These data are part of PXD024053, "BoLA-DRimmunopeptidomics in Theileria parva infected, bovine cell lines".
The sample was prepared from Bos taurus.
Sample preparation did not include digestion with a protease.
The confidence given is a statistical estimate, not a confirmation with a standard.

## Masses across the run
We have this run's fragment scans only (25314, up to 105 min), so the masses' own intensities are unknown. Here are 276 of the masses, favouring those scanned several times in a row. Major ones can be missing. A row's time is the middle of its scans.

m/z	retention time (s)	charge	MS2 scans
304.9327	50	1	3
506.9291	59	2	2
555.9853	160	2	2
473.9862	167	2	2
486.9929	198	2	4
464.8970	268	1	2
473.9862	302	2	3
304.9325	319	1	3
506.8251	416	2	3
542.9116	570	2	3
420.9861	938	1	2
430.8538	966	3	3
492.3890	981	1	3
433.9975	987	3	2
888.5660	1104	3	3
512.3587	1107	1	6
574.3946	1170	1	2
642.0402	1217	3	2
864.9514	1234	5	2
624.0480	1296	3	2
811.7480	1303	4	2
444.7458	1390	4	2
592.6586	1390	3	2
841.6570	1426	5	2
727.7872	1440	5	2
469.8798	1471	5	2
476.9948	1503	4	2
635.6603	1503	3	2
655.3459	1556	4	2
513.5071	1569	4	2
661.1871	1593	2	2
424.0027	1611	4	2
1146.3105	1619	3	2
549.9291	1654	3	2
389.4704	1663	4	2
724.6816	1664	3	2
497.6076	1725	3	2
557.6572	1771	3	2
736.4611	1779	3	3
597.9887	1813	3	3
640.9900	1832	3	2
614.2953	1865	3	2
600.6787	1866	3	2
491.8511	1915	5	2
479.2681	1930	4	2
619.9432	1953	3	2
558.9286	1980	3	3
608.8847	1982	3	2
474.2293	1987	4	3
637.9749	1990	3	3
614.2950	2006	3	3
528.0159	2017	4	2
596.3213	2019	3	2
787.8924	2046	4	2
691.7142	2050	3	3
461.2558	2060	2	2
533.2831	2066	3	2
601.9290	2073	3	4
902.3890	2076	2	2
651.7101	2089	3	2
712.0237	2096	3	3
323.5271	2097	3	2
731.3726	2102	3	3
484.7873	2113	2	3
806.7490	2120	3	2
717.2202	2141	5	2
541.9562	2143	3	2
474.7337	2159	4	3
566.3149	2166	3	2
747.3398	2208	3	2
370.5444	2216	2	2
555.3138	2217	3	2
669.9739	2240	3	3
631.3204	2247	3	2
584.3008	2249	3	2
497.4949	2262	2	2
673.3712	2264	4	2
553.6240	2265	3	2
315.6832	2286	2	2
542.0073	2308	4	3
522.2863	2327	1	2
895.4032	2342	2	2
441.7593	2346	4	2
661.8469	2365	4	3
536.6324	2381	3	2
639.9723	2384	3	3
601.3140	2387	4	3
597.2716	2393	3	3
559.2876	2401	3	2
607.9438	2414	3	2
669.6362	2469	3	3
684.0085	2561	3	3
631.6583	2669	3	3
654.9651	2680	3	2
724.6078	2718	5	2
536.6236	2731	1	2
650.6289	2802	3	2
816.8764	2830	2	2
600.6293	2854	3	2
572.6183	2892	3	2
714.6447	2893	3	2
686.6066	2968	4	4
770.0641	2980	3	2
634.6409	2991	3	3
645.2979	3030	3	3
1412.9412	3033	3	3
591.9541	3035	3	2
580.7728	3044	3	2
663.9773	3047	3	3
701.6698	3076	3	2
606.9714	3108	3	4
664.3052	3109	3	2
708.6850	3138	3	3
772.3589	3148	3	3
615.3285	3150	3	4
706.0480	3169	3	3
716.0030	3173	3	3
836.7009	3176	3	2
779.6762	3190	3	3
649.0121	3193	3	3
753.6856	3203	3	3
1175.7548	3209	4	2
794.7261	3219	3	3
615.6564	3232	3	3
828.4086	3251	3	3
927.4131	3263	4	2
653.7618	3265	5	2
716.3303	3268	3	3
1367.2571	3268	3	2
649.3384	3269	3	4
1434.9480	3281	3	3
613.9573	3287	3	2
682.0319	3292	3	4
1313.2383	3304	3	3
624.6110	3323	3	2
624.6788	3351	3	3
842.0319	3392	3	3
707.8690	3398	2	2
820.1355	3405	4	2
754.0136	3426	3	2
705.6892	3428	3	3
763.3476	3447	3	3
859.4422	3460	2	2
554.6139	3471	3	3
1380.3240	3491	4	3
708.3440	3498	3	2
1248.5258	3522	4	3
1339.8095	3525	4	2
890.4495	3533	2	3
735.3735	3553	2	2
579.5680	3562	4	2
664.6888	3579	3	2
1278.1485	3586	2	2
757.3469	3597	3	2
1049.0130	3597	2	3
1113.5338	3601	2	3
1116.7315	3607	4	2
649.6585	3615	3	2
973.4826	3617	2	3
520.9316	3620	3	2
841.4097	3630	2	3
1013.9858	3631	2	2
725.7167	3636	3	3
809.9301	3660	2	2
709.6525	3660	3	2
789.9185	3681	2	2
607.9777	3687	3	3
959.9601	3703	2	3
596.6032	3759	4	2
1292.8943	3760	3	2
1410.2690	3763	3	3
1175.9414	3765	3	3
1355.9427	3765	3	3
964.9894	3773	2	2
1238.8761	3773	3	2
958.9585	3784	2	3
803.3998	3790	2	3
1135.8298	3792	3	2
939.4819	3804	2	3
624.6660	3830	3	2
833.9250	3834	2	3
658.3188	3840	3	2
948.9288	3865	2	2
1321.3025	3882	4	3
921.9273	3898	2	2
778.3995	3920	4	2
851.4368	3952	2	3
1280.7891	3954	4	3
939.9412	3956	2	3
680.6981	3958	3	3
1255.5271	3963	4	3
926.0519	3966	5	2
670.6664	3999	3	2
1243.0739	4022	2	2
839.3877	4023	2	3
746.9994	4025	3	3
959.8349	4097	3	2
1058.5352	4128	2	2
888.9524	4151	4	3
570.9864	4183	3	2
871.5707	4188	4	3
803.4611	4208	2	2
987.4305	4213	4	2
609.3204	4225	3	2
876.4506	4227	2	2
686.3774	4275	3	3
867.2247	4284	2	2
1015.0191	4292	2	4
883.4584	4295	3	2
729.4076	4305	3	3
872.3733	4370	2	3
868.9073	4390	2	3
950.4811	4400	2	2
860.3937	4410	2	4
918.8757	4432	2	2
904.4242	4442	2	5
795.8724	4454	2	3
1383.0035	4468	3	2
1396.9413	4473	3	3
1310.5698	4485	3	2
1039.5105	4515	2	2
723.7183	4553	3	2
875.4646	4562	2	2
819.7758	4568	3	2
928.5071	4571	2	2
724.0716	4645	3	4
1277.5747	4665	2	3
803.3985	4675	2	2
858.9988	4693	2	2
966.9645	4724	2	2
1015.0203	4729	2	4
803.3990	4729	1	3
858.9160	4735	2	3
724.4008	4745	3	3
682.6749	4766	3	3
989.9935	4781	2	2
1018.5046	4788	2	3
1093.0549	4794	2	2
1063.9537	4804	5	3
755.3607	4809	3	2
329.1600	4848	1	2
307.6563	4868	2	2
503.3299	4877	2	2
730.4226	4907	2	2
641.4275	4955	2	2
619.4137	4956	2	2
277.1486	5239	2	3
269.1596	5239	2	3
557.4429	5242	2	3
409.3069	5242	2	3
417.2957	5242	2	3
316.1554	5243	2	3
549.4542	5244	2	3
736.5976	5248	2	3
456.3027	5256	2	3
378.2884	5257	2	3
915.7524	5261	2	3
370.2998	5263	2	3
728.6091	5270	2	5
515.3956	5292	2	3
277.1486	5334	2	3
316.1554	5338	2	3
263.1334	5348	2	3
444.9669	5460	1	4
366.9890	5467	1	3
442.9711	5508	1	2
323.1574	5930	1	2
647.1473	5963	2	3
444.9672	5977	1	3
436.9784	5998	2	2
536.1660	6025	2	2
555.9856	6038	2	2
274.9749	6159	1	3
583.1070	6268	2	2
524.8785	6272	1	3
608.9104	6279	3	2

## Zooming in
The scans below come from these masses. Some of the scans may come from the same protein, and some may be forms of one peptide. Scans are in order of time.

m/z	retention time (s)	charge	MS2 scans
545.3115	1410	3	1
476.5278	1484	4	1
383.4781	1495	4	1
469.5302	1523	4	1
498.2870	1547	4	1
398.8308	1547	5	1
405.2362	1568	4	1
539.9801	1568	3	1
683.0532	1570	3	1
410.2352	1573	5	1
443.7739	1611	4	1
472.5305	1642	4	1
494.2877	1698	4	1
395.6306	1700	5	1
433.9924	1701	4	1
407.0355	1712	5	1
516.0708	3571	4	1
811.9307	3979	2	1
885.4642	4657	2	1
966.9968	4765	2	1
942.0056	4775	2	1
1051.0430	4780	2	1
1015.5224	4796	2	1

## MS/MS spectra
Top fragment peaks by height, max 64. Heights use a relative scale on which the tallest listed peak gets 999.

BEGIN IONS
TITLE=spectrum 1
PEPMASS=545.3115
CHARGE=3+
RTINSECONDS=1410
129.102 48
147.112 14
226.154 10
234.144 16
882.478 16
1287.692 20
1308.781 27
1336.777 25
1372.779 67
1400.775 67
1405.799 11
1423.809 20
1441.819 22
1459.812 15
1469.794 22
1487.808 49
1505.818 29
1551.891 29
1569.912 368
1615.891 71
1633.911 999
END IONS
Peptide: SLRSLKM[Oxidation]QRNGISK
Confidence in the match: low
Other contenders: none found
Interpreted peaks: 129.102 (y1-H2O), 147.112 (y1), 234.144 (y2), 1287.692 (b11), 1336.777 (b12-CH4SO), 1372.779 (a12), 1400.775 (b12), 1423.809 (b13-CH4SO), 1459.812 (a13), 1469.794 (b13-H2O), 1487.808 (b13), 1633.911 (p)

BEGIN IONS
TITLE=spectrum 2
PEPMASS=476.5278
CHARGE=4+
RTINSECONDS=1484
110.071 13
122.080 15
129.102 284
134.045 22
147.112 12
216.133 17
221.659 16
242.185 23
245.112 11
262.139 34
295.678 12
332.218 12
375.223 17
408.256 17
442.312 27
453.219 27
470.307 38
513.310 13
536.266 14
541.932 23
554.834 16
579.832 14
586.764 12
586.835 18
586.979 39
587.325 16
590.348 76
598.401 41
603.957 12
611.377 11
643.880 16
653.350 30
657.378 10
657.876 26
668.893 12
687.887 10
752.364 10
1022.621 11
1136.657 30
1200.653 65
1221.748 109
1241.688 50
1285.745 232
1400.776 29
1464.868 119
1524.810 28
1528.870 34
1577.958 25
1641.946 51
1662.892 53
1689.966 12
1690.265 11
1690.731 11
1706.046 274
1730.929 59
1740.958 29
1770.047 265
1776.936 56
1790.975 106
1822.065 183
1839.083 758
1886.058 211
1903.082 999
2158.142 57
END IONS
Peptide: LRSLKM[Oxidation]QRNGISKLKD
Confidence in the match: high
Other contenders: none found
Interpreted peaks: 134.045 (y1), 245.112 (y2-NH3), 262.139 (y2), 295.678 (y5++), 375.223 (y3), 442.312 (a4), 470.307 (b4), 579.832 (y10++), 590.348 (y5), 598.401 (b5), 653.350 (y11++), 657.378 (b11++), 1136.657 (b10-CH4SO), 1200.653 (b10), 1241.688 (y11-CH4SO), 1400.776 (b12), 1464.868 (b13-CH4SO), 1528.870 (b13), 1577.958 (b14-CH4SO), 1641.946 (b14), 1706.046 (b15-CH4SO), 1770.047 (b15), 1903.082 (p)

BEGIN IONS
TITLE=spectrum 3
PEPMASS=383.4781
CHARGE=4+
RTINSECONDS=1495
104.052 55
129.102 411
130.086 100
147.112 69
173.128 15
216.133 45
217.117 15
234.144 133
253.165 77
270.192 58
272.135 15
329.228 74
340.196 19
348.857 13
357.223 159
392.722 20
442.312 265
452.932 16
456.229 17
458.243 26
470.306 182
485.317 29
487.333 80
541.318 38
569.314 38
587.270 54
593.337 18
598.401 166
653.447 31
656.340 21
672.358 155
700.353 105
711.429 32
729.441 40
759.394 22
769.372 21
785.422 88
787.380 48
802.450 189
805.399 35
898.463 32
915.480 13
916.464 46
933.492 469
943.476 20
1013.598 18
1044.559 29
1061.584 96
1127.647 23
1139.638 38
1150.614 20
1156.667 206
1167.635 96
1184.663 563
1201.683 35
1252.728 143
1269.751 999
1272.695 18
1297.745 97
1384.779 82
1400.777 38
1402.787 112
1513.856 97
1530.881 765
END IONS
Peptide: LRSLKMQRNGISK
Confidence in the match: high
Other contenders: none found
Interpreted peaks: 104.052 (imm(M)), 129.102 (y1-H2O), 130.086 (y1-NH3), 147.112 (y1), 216.133 (y2-H2O), 217.117 (y2-NH3), 234.144 (y2), 253.165 (b2-NH3), 270.192 (b2), 329.228 (a3), 340.196 (b3-NH3), 357.223 (b3), 392.722 (y7-H2O++), 442.312 (a4), 456.229 (internal-QRNG), 458.243 (y8-H2O++), 470.306 (b4), 485.317 (internal-RSLK), 598.401 (b5), 711.429 (b6-H2O), 729.441 (b6), 785.422 (y7-NH3), 802.450 (y7), 915.480 (y8-H2O), 916.464 (y8-NH3), 933.492 (y8), 1013.598 (b8), 1044.559 (y9-NH3), 1061.584 (y9), 1127.647 (b9), 1156.667 (y10-H2O), 1167.635 (b10-NH3), 1184.663 (b10), 1269.751 (a11), 1297.745 (b11), 1384.779 (b12), 1400.777 (y12-NH3), 1530.881 (p)

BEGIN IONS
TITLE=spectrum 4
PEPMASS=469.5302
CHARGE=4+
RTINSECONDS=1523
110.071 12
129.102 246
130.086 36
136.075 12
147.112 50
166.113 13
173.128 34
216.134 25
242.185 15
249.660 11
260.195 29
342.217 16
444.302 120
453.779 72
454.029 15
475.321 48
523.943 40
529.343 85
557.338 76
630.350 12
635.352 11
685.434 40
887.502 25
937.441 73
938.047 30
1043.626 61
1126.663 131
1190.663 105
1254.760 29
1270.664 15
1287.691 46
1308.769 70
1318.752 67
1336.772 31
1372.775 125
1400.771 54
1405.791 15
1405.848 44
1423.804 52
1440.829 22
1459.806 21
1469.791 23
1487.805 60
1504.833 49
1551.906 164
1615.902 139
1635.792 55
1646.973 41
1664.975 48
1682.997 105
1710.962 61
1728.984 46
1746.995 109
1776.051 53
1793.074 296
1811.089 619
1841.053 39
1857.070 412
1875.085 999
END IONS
Peptide: SLRSLKM[Oxidation]QRNGISKLK
Confidence in the match: high
Other contenders: none found
Interpreted peaks: 129.102 (y1-H2O), 130.086 (y1-NH3), 147.112 (y1), 173.128 (a2), 242.185 (y2-H2O), 260.195 (y2), 475.321 (y4), 529.343 (a5), 557.338 (b5), 685.434 (b6), 938.047 (p++), 1043.626 (y9), 1126.663 (y10-CH4SO), 1190.663 (y10), 1254.760 (y11-CH4SO), 1270.664 (b11-NH3), 1287.691 (b11), 1318.752 (y11), 1336.772 (b12-CH4SO), 1372.775 (a12), 1400.771 (b12), 1423.804 (b13-CH4SO), 1459.806 (a13), 1469.791 (b13-H2O), 1487.805 (b13), 1551.906 (b14-CH4SO), 1615.902 (b14), 1664.975 (b15-CH4SO), 1710.962 (b15-H2O), 1728.984 (b15), 1875.085 (p)

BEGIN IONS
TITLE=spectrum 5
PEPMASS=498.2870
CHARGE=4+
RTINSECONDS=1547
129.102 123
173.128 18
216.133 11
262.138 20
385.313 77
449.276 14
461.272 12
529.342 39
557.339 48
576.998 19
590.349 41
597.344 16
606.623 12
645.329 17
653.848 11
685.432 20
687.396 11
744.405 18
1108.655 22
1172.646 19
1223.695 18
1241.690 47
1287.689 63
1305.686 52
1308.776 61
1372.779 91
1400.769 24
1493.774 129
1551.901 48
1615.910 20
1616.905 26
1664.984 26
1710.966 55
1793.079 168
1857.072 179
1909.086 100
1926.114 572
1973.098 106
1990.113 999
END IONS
Against scan 2, the neutral mass is about 87.04 Da heavier. The peaks in common include scan 2's y2 and y5. Moved by the same mass: that scan's b4 to 557.339 (b5 here), b5 to 685.432 (b6 here), b10 to 1287.689 (b11 here), b13 to 1615.910 (b14 here), b15 to 1857.072 (b16 here).
Peptide: SLRSLKM[Oxidation]QRNGISKLKD
Confidence in the match: high
Other contenders: none found
Interpreted peaks: 173.128 (a2), 262.138 (y2), 529.342 (a5), 557.339 (b5), 576.998 (b15+++), 590.349 (y5), 597.344 (y15+++), 685.432 (b6), 744.405 (b13++), 1223.695 (b11-CH4SO), 1241.690 (y11-CH4SO), 1287.689 (b11), 1305.686 (y11), 1372.779 (a12), 1400.769 (b12), 1551.901 (b14-CH4SO), 1615.910 (b14), 1616.905 (b14 isotope), 1664.984 (b15-CH4SO), 1710.966 (b15-H2O), 1793.079 (b16-CH4SO), 1857.072 (b16), 1990.113 (p)

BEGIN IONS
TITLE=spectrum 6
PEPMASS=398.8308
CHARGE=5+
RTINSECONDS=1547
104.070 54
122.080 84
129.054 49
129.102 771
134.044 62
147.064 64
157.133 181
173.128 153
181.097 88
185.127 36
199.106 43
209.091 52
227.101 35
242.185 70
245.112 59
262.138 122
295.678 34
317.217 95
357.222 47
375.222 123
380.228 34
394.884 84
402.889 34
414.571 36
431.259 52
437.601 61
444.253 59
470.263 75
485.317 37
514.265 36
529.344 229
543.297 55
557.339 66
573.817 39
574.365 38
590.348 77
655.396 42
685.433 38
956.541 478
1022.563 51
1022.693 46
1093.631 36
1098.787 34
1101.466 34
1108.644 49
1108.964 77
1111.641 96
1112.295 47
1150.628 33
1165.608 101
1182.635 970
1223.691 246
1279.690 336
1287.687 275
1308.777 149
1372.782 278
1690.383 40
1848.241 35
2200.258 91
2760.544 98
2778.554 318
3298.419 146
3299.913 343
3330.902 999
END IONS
The same neutral mass as scan 5, at another charge and at about the same time. The peaks in common include scan 5's b5, b6, b11, y2 and y5.
Peptide: SLRSLKM[Oxidation]QRNGISKLKD
Confidence in the match: fairly high
Other contenders: none found
Interpreted peaks: 134.044 (y1), 173.128 (a2), 245.112 (y2-NH3), 262.138 (y2), 295.678 (y5++), 357.222 (b3), 375.222 (y3), 444.253 (b4), 529.344 (a5), 557.339 (b5), 590.348 (y5), 685.433 (b6), 1223.691 (b11-CH4SO), 1287.687 (b11)

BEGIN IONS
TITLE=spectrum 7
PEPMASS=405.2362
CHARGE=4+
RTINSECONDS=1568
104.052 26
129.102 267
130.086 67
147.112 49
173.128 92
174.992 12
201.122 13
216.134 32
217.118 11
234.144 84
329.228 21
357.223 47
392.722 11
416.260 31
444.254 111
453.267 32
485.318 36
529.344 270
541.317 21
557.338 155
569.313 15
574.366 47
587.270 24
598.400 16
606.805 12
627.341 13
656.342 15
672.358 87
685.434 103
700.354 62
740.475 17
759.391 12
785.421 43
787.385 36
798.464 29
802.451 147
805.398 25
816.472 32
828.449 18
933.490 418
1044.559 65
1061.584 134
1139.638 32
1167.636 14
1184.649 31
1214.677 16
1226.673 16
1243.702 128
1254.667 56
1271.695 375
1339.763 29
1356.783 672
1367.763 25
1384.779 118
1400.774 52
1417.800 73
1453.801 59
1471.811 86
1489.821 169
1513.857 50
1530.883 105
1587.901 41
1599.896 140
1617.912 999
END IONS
Compared with scan 3, this peptide measures about 87.03 Da heavier. Shared peaks include scan 3's y1, y2, y7, y8 and y9. Shifted by that mass: that scan's b2 to 357.223 (b3 here), b3 to 444.254 (b4 here), b4 to 557.338 (b5 here), b5 to 685.434 (b6 here), b6 to 816.472 (b7 here).
Peptide: SLRSLKMQRNGISK
Confidence in the match: high
Other contenders: none found
Interpreted peaks: 104.052 (imm(M)), 129.102 (y1-H2O), 130.086 (y1-NH3), 147.112 (y1), 173.128 (a2), 201.122 (b2), 216.134 (y2-H2O), 217.118 (y2-NH3), 234.144 (y2), 329.228 (a3), 357.223 (b3), 392.722 (y7-H2O++), 416.260 (a4), 444.254 (b4), 485.318 (internal-RSLK), 529.344 (a5), 557.338 (b5), 627.341 (b11-H2O++), 685.434 (b6), 785.421 (y7-NH3), 798.464 (b7-H2O), 802.451 (y7), 816.472 (b7), 933.490 (y8), 1044.559 (y9-NH3), 1061.584 (y9), 1214.677 (b10), 1243.702 (a11), 1254.667 (b11-NH3), 1271.695 (b11), 1356.783 (a12), 1367.763 (b12-NH3), 1384.779 (b12), 1400.774 (y12-NH3), 1417.800 (y12), 1453.801 (b13-H2O), 1471.811 (b13), 1513.857 (y13-NH3), 1530.883 (y13), 1617.912 (p)

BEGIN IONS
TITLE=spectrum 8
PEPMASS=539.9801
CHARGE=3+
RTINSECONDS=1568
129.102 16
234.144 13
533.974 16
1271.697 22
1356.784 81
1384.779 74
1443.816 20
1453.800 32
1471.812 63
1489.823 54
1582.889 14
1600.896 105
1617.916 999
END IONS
Same neutral mass as scan 7, in a different charge state and at about the same time. Recurring here: that scan's b11, b12, b13 and y2.
Peptide: SLRSLKMQRNGISK
Confidence in the match: low
Other contenders: none found
Interpreted peaks: 129.102 (y1-H2O), 234.144 (y2), 533.974 (p-H2O+++), 1271.697 (b11), 1356.784 (a12), 1384.779 (b12), 1443.816 (a13), 1453.800 (b13-H2O), 1471.812 (b13), 1617.916 (p)

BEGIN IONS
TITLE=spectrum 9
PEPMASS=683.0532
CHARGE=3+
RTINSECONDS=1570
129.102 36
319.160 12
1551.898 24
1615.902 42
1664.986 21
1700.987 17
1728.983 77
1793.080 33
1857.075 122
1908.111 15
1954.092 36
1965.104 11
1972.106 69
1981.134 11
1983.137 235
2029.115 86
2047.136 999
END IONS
Relative to scan 5, this peptide measures about 57.02 Da heavier. Shared peaks include scan 5's b14 and b16. Moved by the same mass: that scan's y2 to 319.160 (y3 here).
Peptide: SLRSLKM[Oxidation]QRNGISKLKDG
Confidence in the match: low
Other contenders: none found
Interpreted peaks: 319.160 (y3), 1551.898 (b14-CH4SO), 1615.902 (b14), 1664.986 (b15-CH4SO), 1700.987 (a15), 1728.983 (b15), 1793.080 (b16-CH4SO), 1857.075 (b16), 1908.111 (b17-CH4SO), 1954.092 (b17-H2O), 1972.106 (b17), 2047.136 (p)

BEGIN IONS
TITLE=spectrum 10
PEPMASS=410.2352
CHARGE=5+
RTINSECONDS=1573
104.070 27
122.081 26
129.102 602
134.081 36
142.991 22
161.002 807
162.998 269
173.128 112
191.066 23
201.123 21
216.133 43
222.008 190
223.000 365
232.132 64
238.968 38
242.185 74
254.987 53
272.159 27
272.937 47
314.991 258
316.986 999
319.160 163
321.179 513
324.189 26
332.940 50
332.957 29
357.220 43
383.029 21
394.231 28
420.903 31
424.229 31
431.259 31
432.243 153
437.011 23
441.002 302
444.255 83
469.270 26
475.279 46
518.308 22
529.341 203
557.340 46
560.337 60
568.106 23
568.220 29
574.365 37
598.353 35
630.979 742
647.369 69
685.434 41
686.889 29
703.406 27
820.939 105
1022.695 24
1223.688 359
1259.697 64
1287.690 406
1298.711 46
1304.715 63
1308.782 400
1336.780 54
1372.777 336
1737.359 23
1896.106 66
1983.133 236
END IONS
Compared with scan 5, this peptide measures about 57.02 Da heavier. Recurring here: that scan's b5, b6 and b11. Moved by the same mass: scan 5's y2 to 319.160 (y3 here), y5 to 647.369 (y6 here).
Peptide: SLRSLKM[Oxidation]QRNGISKLKDG
Confidence in the match: fairly high
Other contenders: none found
Interpreted peaks: 173.128 (a2), 191.066 (y2), 201.123 (b2), 272.159 (y5-NH3++), 319.160 (y3), 324.189 (y6++), 357.220 (b3), 432.243 (y4), 444.255 (b4), 529.341 (a5), 557.340 (b5), 560.337 (y5), 647.369 (y6), 685.434 (b6), 1223.688 (b11-CH4SO), 1259.697 (a11), 1287.690 (b11), 1298.711 (y12-CH4SO), 1336.780 (b12-CH4SO), 1896.106 (y17-CH4SO)

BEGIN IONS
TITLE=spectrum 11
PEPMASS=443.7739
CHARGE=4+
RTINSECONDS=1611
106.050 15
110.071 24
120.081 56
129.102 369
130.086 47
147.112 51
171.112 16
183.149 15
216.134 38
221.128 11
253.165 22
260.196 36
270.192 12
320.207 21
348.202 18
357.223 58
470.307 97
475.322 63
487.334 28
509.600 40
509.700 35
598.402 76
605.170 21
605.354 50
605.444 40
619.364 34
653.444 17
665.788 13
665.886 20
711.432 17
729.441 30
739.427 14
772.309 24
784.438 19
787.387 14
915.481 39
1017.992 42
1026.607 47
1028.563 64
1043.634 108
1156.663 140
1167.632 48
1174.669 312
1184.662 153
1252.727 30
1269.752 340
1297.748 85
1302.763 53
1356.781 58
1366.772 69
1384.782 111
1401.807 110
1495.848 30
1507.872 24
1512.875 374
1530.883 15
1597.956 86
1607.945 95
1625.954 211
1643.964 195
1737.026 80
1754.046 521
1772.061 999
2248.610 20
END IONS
Against scan 3, this peptide measures about 241.18 Da heavier. The peaks in common include scan 3's b3, b4, b5, b6, b10, b11, b12 and y1. Shifted by that mass: scan 3's y2 to 475.322 (y4 here), y7 to 1043.634 (y9 here), y8 to 1174.669 (y10 here), y9 to 1302.763 (y11 here).
Peptide: LRSLKMQRNGISKLK
Confidence in the match: high
Other contenders: none found
Interpreted peaks: 129.102 (y1-H2O), 130.086 (y1-NH3), 147.112 (y1), 253.165 (b2-NH3), 260.196 (y2), 270.192 (b2), 357.223 (b3), 470.307 (b4), 475.322 (y4), 598.402 (b5), 711.432 (b6-H2O), 729.441 (b6), 1026.607 (y9-NH3), 1043.634 (y9), 1156.663 (y10-H2O), 1167.632 (b10-NH3), 1174.669 (y10), 1184.662 (b10), 1269.752 (a11), 1297.748 (b11), 1302.763 (y11), 1356.781 (a12), 1366.772 (b12-H2O), 1384.782 (b12), 1495.848 (b13-NH3), 1512.875 (b13), 1597.956 (a14), 1607.945 (b14-H2O), 1625.954 (b14), 1772.061 (p)

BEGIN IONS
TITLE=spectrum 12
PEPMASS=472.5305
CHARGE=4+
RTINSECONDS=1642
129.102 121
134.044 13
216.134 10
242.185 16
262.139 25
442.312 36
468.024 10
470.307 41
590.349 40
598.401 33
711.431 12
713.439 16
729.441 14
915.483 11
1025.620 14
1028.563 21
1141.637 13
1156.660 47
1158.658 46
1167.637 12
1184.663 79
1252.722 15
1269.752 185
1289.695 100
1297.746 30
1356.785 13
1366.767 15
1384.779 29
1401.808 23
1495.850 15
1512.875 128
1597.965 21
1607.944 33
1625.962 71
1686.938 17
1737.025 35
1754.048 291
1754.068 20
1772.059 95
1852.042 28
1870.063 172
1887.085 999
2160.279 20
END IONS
Relative to scan 2, the neutral mass is about 15.99 Da lighter. Recurring here: that scan's b4, b5, y1, y2 and y5. Shifted by that mass: that scan's b10 to 1184.663, b12 to 1384.779, b13 to 1512.875, b14 to 1625.962.
Peptide: LRSLKMQRNGISKLKD
Confidence in the match: high
Other contenders: none found
Interpreted peaks: 134.044 (y1), 262.139 (y2), 442.312 (a4), 468.024 (p-H2O++++), 470.307 (b4), 590.349 (y5), 598.401 (b5), 711.431 (b6-H2O), 729.441 (b6), 1141.637 (y10-NH3), 1158.658 (y10), 1167.637 (b10-NH3), 1184.663 (b10), 1269.752 (a11), 1289.695 (y11), 1297.746 (b11), 1356.785 (a12), 1366.767 (b12-H2O), 1384.779 (b12), 1495.850 (b13-NH3), 1512.875 (b13), 1597.965 (a14), 1607.944 (b14-H2O), 1625.962 (b14), 1737.025 (b15-NH3), 1887.085 (p)

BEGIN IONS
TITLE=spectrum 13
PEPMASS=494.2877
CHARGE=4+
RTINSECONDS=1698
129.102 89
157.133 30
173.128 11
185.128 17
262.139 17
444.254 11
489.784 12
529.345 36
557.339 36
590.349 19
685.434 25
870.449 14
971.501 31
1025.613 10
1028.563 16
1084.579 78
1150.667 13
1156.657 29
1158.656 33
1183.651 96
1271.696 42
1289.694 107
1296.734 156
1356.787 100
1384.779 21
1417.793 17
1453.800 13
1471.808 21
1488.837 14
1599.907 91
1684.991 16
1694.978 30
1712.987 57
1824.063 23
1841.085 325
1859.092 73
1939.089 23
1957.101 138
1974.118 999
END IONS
Against scan 6, this peptide measures about 16.00 Da lighter. Shared peaks include that scan's b4, b5, b6, y2 and y5. Shifted by that mass: scan 6's b11 to 1271.696.
Peptide: SLRSLKMQRNGISKLKD
Confidence in the match: high
Other contenders: none found
Interpreted peaks: 173.128 (a2), 262.139 (y2), 444.254 (b4), 489.784 (p-H2O++++), 529.345 (a5), 557.339 (b5), 590.349 (y5), 685.434 (b6), 1158.656 (y10), 1271.696 (b11), 1289.694 (y11), 1356.787 (a12), 1384.779 (b12), 1417.793 (y12), 1453.800 (b13-H2O), 1471.808 (b13), 1599.907 (b14), 1684.991 (a15), 1694.978 (b15-H2O), 1712.987 (b15), 1824.063 (b16-NH3), 1841.085 (b16), 1974.118 (p)

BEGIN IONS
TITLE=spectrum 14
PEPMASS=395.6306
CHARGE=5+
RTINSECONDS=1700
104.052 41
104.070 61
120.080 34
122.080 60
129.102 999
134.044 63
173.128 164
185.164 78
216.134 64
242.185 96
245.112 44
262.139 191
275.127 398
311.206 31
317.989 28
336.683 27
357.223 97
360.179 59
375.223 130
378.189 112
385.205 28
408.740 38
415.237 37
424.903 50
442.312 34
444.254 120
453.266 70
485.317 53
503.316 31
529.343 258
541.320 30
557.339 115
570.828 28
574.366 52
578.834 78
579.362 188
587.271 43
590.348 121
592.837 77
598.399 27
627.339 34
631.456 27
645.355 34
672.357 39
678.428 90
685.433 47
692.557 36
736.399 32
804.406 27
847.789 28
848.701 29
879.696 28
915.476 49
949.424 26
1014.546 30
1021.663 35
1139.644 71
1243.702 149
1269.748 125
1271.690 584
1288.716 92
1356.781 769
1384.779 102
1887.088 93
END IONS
Same neutral mass as scan 13, at another charge and at about the same time. The peaks in common include scan 13's b4, b5, b6, b11, b12, y2 and y5.
Peptide: SLRSLKMQRNGISKLKD
Confidence in the match: high
Other contenders: none found
Interpreted peaks: 104.052 (imm(M)), 134.044 (y1), 173.128 (a2), 245.112 (y2-NH3), 262.139 (y2), 357.223 (b3), 375.223 (y3), 408.740 (b7++), 444.254 (b4), 485.317 (internal-RSLK), 503.316 (y4), 529.343 (a5), 557.339 (b5), 570.828 (y10-H2O++), 590.348 (y5), 645.355 (y11++), 685.433 (b6), 1243.702 (a11), 1271.690 (b11), 1356.781 (a12), 1384.779 (b12), 1887.088 (y16)

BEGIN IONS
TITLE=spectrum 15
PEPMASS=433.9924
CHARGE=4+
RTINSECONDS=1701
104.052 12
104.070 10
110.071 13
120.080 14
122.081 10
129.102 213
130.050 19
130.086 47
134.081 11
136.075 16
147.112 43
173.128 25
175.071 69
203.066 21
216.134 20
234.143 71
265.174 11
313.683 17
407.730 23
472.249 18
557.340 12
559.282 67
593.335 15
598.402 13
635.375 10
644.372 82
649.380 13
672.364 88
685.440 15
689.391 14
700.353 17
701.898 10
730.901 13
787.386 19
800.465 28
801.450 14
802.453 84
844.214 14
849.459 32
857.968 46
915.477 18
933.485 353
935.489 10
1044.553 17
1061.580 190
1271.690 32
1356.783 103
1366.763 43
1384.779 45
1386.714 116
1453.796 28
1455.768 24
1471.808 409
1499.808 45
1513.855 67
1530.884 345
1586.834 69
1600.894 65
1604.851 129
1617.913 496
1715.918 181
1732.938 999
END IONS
Compared with scan 7, this peptide measures about 115.02 Da heavier. Recurring here: that scan's y1, y2, y7, y8, y9 and y13. Shifted by that mass: that scan's b3 to 472.249 (b4 here), b4 to 559.282 (b5 here), b5 to 672.364 (b6 here), b6 to 800.465 (b7 here), b11 to 1386.714 (b12 here).
Peptide: DSLRSLKMQRNGISK
Confidence in the match: high
Other contenders: none found
Interpreted peaks: 104.052 (imm(M)), 129.102 (y1-H2O), 130.086 (y1-NH3), 147.112 (y1), 175.071 (a2), 203.066 (b2), 216.134 (y2-H2O), 234.143 (y2), 472.249 (b4), 559.282 (b5), 644.372 (a6), 672.364 (b6), 800.465 (b7), 802.453 (y7), 915.477 (y8-H2O), 933.485 (y8), 1044.553 (y9-NH3), 1061.580 (y9), 1386.714 (b12), 1471.808 (a13), 1499.808 (b13), 1513.855 (y13-NH3), 1530.884 (y13), 1586.834 (b14), 1600.894 (y14-NH3), 1617.913 (y14), 1732.938 (p)

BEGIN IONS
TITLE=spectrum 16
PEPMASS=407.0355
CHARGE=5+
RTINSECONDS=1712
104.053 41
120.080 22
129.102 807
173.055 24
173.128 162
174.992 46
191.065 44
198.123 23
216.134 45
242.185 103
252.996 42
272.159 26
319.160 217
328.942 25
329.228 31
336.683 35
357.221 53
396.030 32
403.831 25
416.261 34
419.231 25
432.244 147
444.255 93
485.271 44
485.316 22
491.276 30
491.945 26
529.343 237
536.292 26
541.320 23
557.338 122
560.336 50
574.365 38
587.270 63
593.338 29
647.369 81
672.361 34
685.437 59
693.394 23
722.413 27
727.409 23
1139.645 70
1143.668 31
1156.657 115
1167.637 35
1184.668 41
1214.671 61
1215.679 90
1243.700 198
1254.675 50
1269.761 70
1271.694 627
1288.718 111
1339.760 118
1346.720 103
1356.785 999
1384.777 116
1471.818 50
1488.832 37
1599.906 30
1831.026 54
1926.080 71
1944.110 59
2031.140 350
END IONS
Compared with scan 10, this peptide measures about 16.00 Da lighter. The peaks in common include that scan's b4, b5, b6, y2, y3, y4, y5 and y6. Moved by the same mass: that scan's b11 to 1271.694.
Peptide: SLRSLKMQRNGISKLKDG
Confidence in the match: high
Other contenders: none found
Interpreted peaks: 104.053 (imm(M)), 173.055 (y2-H2O), 173.128 (a2), 191.065 (y2), 272.159 (y5-NH3++), 319.160 (y3), 329.228 (a3), 357.221 (b3), 416.261 (a4), 432.244 (y4), 444.255 (b4), 485.316 (internal-RSLK), 491.276 (b13+++), 529.343 (a5), 557.338 (b5), 560.336 (y5), 647.369 (y6), 685.437 (b6), 727.409 (b13-H2O++), 1214.671 (b10), 1215.679 (y11), 1243.700 (a11), 1254.675 (b11-NH3), 1271.694 (b11), 1346.720 (y12), 1356.785 (a12), 1384.777 (b12), 1471.818 (b13), 1599.906 (b14), 1831.026 (y16), 1944.110 (y17), 2031.140 (p)

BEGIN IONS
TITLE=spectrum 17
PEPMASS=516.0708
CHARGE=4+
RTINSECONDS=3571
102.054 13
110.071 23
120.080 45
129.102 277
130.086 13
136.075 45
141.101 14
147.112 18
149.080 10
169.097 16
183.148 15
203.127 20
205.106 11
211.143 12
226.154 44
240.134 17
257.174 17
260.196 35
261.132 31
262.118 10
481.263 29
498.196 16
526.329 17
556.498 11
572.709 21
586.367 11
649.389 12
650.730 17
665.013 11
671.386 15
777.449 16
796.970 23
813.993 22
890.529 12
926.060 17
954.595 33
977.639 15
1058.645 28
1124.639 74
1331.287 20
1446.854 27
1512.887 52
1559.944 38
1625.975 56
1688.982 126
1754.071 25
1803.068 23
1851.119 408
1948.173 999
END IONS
Peptide: IPPKIFKLPHLQFLELK
Confidence in the match: high
Other contenders: none found
Interpreted peaks: 102.054 (imm(E)), 110.071 (imm(H)), 120.080 (imm(F)), 129.102 (y1-H2O), 130.086 (y1-NH3), 147.112 (y1), 183.148 (a2), 211.143 (b2), 226.154 (internal-PK), 260.196 (y2), 586.367 (b10++), 649.389 (y5), 777.449 (y6), 890.529 (y7), 926.060 (y15++), 1124.639 (y9), 1512.887 (y12), 1559.944 (b13), 1625.975 (y13), 1754.071 (y14), 1851.119 (y15), 1948.173 (y16)

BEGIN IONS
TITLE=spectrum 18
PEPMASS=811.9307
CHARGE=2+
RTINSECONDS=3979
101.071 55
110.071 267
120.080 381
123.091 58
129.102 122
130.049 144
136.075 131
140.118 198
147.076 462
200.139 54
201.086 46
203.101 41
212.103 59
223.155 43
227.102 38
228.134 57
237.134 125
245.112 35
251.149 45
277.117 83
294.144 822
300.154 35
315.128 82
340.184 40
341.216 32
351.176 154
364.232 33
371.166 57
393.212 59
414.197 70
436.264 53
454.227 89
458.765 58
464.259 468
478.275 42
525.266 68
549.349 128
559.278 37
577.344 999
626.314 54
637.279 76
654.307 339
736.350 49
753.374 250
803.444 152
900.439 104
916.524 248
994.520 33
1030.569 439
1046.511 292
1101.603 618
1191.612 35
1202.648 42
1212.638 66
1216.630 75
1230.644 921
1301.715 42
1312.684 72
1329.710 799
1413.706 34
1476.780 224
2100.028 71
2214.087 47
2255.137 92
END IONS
Peptide: VHNIIPEINAEVFQ
Confidence in the match: high
Other contenders: none found
Interpreted peaks: 101.071 (imm(Q)), 110.071 (imm(H)), 120.080 (imm(F)), 130.049 (y1-NH3), 147.076 (y1), 200.139 (internal-NI-CO), 201.086 (internal-AE), 227.102 (internal-PE), 228.134 (internal-NI), 237.134 (b2), 277.117 (y2-NH3), 294.144 (y2), 300.154 (internal-AEV), 315.128 (internal-NAE), 340.184 (internal-IPE), 341.216 (internal-NII), 351.176 (b3), 393.212 (y3), 414.197 (internal-NAEV), 436.264 (a4), 454.227 (internal-PEIN), 458.765 (b8++), 464.259 (b4), 478.275 (internal-HNII), 525.266 (internal-PEINA), 549.349 (a5), 577.344 (b5), 654.307 (internal-PEINAE), 803.444 (b7), 916.524 (b8), 1030.569 (b9), 1046.511 (y9), 1101.603 (b10), 1202.648 (a11), 1212.638 (b11-H2O), 1230.644 (b11), 1301.715 (a12), 1312.684 (b12-NH3), 1329.710 (b12), 1476.780 (b13)

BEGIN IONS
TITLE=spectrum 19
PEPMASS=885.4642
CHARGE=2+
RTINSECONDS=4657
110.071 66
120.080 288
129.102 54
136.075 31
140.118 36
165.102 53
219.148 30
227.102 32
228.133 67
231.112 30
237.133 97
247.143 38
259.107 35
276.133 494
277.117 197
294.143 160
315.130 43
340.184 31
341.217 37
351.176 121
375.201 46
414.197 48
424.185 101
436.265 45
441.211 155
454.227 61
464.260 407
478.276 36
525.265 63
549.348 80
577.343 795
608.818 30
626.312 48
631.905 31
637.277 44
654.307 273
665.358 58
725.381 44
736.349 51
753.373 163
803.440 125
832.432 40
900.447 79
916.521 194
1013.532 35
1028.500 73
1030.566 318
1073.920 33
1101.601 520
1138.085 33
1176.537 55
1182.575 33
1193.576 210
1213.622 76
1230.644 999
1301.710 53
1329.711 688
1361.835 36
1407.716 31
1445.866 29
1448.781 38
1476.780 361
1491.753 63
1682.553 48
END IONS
Relative to scan 18, the neutral mass is about 147.07 Da heavier. Shared peaks include scan 18's b5, b7, b8, b9, b10, b11, b12 and b13. Shifted by that mass: that scan's y1 to 294.143 (y2 here), y2 to 441.211 (y3 here), y9 to 1193.576 (y10 here).
Peptide: VHNIIPEINAEVFQF
Confidence in the match: high
Other contenders: none found
Interpreted peaks: 110.071 (imm(H)), 120.080 (imm(F)), 219.148 (internal-VF-CO), 227.102 (internal-PE), 228.133 (internal-NI), 237.133 (b2), 247.143 (internal-VF), 276.133 (y2-H2O), 277.117 (y2-NH3), 294.143 (y2), 315.130 (internal-NAE), 340.184 (internal-IPE), 341.217 (internal-NII), 351.176 (b3), 375.201 (internal-VFQ), 414.197 (internal-NAEV), 424.185 (y3-NH3), 436.265 (a4), 441.211 (y3), 454.227 (internal-PEIN), 464.260 (b4), 478.276 (internal-HNII), 525.265 (internal-PEINA), 549.348 (a5), 577.343 (b5), 654.307 (internal-PEINAE), 665.358 (b12++), 803.440 (b7), 916.521 (b8), 1013.532 (b9-NH3), 1030.566 (b9), 1101.601 (b10), 1193.576 (y10), 1213.622 (b11-NH3), 1230.644 (b11), 1301.710 (a12), 1329.711 (b12), 1448.781 (a13), 1476.780 (b13)

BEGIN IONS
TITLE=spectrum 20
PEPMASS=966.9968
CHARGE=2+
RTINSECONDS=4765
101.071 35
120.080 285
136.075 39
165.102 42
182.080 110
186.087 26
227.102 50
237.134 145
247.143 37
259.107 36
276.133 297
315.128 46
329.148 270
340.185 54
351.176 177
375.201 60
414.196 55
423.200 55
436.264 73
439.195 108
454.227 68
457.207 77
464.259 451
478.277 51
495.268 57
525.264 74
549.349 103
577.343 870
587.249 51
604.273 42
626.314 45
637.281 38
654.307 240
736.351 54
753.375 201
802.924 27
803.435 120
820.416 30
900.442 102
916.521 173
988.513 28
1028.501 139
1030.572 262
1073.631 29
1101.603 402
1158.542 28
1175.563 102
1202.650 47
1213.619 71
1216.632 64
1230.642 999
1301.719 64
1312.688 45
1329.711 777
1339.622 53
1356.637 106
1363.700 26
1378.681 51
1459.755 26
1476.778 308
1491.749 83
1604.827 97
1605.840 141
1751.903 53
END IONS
Against scan 19, this peptide measures about 163.07 Da heavier. Shared peaks include that scan's b5, b7, b8, b9, b10, b11, b12 and b13. Moved by the same mass: scan 19's y2 to 457.207 (y3 here), y3 to 604.273 (y4 here), y10 to 1356.637 (y11 here).
Peptide: VHNIIPEINAEVFQFY
Confidence in the match: high
Other contenders: none found
Interpreted peaks: 101.071 (imm(Q)), 120.080 (imm(F)), 136.075 (imm(Y)), 182.080 (y1), 186.087 (internal-NA), 227.102 (internal-PE), 237.134 (b2), 247.143 (internal-VF), 276.133 (internal-FQ), 315.128 (internal-NAE), 329.148 (y2), 340.185 (internal-IPE), 351.176 (b3), 375.201 (internal-VFQ), 414.196 (internal-NAEV), 423.200 (internal-FQF), 436.264 (a4), 439.195 (y3-H2O), 454.227 (internal-PEIN), 457.207 (y3), 464.259 (b4), 478.277 (internal-HNII), 525.264 (internal-PEINA), 549.349 (a5), 577.343 (b5), 587.249 (y4-NH3), 604.273 (y4), 654.307 (internal-PEINAE), 802.924 (b14++), 803.435 (b7), 916.521 (b8), 1030.572 (b9), 1101.603 (b10), 1202.650 (a11), 1213.619 (b11-NH3), 1230.642 (b11), 1301.719 (a12), 1312.688 (b12-NH3), 1329.711 (b12), 1339.622 (y11-NH3), 1356.637 (y11), 1459.755 (b13-NH3), 1476.778 (b13), 1604.827 (b14), 1605.840 (b14 isotope), 1751.903 (b15)

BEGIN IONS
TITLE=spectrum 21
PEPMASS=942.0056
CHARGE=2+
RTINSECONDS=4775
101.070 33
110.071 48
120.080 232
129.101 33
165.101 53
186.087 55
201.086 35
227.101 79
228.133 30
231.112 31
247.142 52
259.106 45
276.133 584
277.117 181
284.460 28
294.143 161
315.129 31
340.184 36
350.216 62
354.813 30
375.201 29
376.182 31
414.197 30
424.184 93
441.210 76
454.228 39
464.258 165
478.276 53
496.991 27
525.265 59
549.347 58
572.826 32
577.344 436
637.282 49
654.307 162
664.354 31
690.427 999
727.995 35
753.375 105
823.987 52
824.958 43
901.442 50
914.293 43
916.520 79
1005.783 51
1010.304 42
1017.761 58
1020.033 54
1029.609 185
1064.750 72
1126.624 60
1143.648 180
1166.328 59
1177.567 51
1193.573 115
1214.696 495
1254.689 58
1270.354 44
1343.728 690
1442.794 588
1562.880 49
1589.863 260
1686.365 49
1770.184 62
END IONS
Relative to scan 19, this peptide measures about 113.08 Da heavier. Shared peaks include scan 19's y2, y3 and y10. Shifted by that mass: scan 19's b2 to 350.216 (b3 here), b3 to 464.258 (b4 here), b4 to 577.344 (b5 here), b5 to 690.427 (b6 here), b7 to 916.520 (b8 here).
Peptide: LVHNIIPEINAEVFQF
Confidence in the match: high
Other contenders: none found
Interpreted peaks: 101.070 (imm(Q)), 110.071 (imm(H)), 120.080 (imm(F)), 186.087 (internal-NA), 201.086 (internal-AE), 227.101 (internal-PE), 228.133 (internal-NI), 247.142 (internal-VF), 276.133 (y2-H2O), 277.117 (y2-NH3), 294.143 (y2), 315.129 (internal-NAE), 340.184 (internal-IPE), 350.216 (b3), 375.201 (internal-VFQ), 376.182 (internal-EVF), 414.197 (internal-NAEV), 424.184 (y3-NH3), 441.210 (y3), 454.228 (internal-PEIN), 464.258 (b4), 478.276 (internal-HNII), 525.265 (internal-PEINA), 549.347 (a5), 577.344 (b5), 654.307 (internal-PEINAE), 690.427 (b6), 916.520 (b8), 1029.609 (b9), 1126.624 (b10-NH3), 1143.648 (b10), 1193.573 (y10), 1343.728 (b12), 1442.794 (b13), 1589.863 (b14)

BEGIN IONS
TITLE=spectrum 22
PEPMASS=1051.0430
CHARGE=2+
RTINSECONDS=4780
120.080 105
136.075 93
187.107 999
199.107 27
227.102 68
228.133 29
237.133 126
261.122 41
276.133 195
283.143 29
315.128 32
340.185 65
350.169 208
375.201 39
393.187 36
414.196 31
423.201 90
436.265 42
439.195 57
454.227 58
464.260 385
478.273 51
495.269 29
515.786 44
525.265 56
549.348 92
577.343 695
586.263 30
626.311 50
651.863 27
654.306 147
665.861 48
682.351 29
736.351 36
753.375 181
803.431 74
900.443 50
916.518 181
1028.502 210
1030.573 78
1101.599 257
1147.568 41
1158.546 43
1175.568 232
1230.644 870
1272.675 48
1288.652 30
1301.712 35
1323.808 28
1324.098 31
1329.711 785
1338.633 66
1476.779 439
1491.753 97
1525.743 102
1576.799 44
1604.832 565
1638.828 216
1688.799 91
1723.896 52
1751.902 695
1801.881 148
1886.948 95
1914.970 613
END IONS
Compared with scan 20, the neutral mass is about 168.09 Da heavier. The peaks in common include scan 20's b8, b9, b10, b11, b12, b13, b14 and b15. Shifted by that mass: scan 20's y1 to 350.169 (y3 here).
Peptide: VHNIIPEINAEVFQFYPA
Confidence in the match: high
Other contenders: none found
Interpreted peaks: 120.080 (imm(F)), 136.075 (imm(Y)), 187.107 (y2), 199.107 (internal-PE-CO), 227.102 (internal-PE), 228.133 (internal-NI), 237.133 (b2), 261.122 (internal-YP), 276.133 (internal-FQ), 315.128 (internal-NAE), 340.185 (internal-IPE), 350.169 (y3), 375.201 (internal-VFQ), 414.196 (internal-NAEV), 423.201 (internal-FQF), 436.265 (a4), 439.195 (internal-QFY), 454.227 (internal-PEIN), 464.260 (b4), 478.273 (internal-HNII), 515.786 (b9++), 525.265 (internal-PEINA), 549.348 (a5), 577.343 (b5), 586.263 (internal-FQFY), 654.306 (internal-PEINAE), 803.431 (b7), 916.518 (b8), 1030.573 (b9), 1101.599 (b10), 1230.644 (b11), 1301.712 (a12), 1329.711 (b12), 1476.779 (b13), 1604.832 (b14), 1751.902 (b15), 1914.970 (b16)

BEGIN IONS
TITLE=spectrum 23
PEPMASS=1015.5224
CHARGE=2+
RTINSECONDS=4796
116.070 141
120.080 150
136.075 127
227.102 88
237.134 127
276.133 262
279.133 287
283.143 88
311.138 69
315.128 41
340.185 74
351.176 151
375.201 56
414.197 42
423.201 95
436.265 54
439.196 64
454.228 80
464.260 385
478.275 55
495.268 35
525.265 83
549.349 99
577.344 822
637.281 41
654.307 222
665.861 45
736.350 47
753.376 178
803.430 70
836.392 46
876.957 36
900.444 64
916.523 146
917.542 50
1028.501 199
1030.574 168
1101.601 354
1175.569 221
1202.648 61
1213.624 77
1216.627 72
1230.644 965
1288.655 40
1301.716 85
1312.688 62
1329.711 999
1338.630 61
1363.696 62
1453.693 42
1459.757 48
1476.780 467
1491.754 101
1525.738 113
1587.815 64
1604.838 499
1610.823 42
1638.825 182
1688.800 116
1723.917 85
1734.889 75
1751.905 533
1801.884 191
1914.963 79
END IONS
Compared with scan 22, the neutral mass is about 71.04 Da lighter. Shared peaks include scan 22's b8, b10, b11, b12, b13, b14, b15 and b16. Shifted by that mass: that scan's y2 to 116.070 (y1 here), y3 to 279.133 (y2 here).
Peptide: VHNIIPEINAEVFQFYP
Confidence in the match: high
Other contenders: none found
Interpreted peaks: 116.070 (y1), 120.080 (imm(F)), 136.075 (imm(Y)), 227.102 (internal-PE), 237.134 (b2), 276.133 (internal-FQ), 279.133 (y2), 283.143 (internal-FY-CO), 311.138 (internal-FY), 315.128 (internal-NAE), 340.185 (internal-IPE), 351.176 (b3), 375.201 (internal-VFQ), 414.197 (internal-NAEV), 423.201 (internal-FQF), 436.265 (a4), 439.196 (internal-QFY), 454.228 (internal-PEIN), 464.260 (b4), 478.275 (internal-HNII), 525.265 (internal-PEINA), 549.349 (a5), 577.344 (b5), 654.307 (internal-PEINAE), 916.523 (b8), 1101.601 (b10), 1202.648 (a11), 1213.624 (b11-NH3), 1230.644 (b11), 1301.716 (a12), 1312.688 (b12-NH3), 1329.711 (b12), 1338.630 (y11-H2O), 1453.693 (y12), 1459.757 (b13-NH3), 1476.780 (b13), 1587.815 (b14-NH3), 1604.838 (b14), 1723.917 (a15), 1734.889 (b15-NH3), 1751.905 (b15), 1914.963 (b16)

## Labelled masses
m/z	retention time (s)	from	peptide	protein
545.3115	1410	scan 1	SLRSLKM[Oxidation]QRNGISK (uncertain)	LRIG2, if the peptide is right
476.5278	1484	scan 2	LRSLKM[Oxidation]QRNGISKLKD	LRIG2
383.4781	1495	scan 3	LRSLKMQRNGISK	LRIG2
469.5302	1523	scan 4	SLRSLKM[Oxidation]QRNGISKLK	LRIG2
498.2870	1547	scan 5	SLRSLKM[Oxidation]QRNGISKLKD	LRIG2
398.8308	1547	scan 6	SLRSLKM[Oxidation]QRNGISKLKD	LRIG2
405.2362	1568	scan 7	SLRSLKMQRNGISK	LRIG2
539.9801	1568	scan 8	SLRSLKMQRNGISK (uncertain)	LRIG2, if the peptide is right
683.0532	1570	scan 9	SLRSLKM[Oxidation]QRNGISKLKDG (uncertain)	LRIG2, if the peptide is right
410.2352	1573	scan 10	SLRSLKM[Oxidation]QRNGISKLKDG	LRIG2
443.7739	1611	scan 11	LRSLKMQRNGISKLK	LRIG2
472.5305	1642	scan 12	LRSLKMQRNGISKLKD	LRIG2
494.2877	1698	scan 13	SLRSLKMQRNGISKLKD	LRIG2
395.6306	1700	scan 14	SLRSLKMQRNGISKLKD	LRIG2
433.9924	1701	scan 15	DSLRSLKMQRNGISK	LRIG2
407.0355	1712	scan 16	SLRSLKMQRNGISKLKDG	LRIG2
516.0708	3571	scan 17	IPPKIFKLPHLQFLELK	LRIG2
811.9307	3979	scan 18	VHNIIPEINAEVFQ	LRIG2
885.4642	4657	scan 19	VHNIIPEINAEVFQF	LRIG2
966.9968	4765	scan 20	VHNIIPEINAEVFQFY	LRIG2
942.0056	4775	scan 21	LVHNIIPEINAEVFQF	LRIG2
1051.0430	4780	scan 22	VHNIIPEINAEVFQFYPA	LRIG2
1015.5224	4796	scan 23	VHNIIPEINAEVFQFYP	LRIG2

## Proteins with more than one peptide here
- Scans 2, 3, 4, 5, 6, 7, 10, 11, 12, 13, 14, 15, 16, 17, 18, 19, 20, 21, 22 and 23: 15 peptides of Leucine-rich repeats and immunoglobulin-like domains protein 2 (LRIG2, E1BIT3). These scans cover residues 139-157, 219-235 and 251-269 of its 1077 residues. Scans 1, 8 and 9 may belong here too.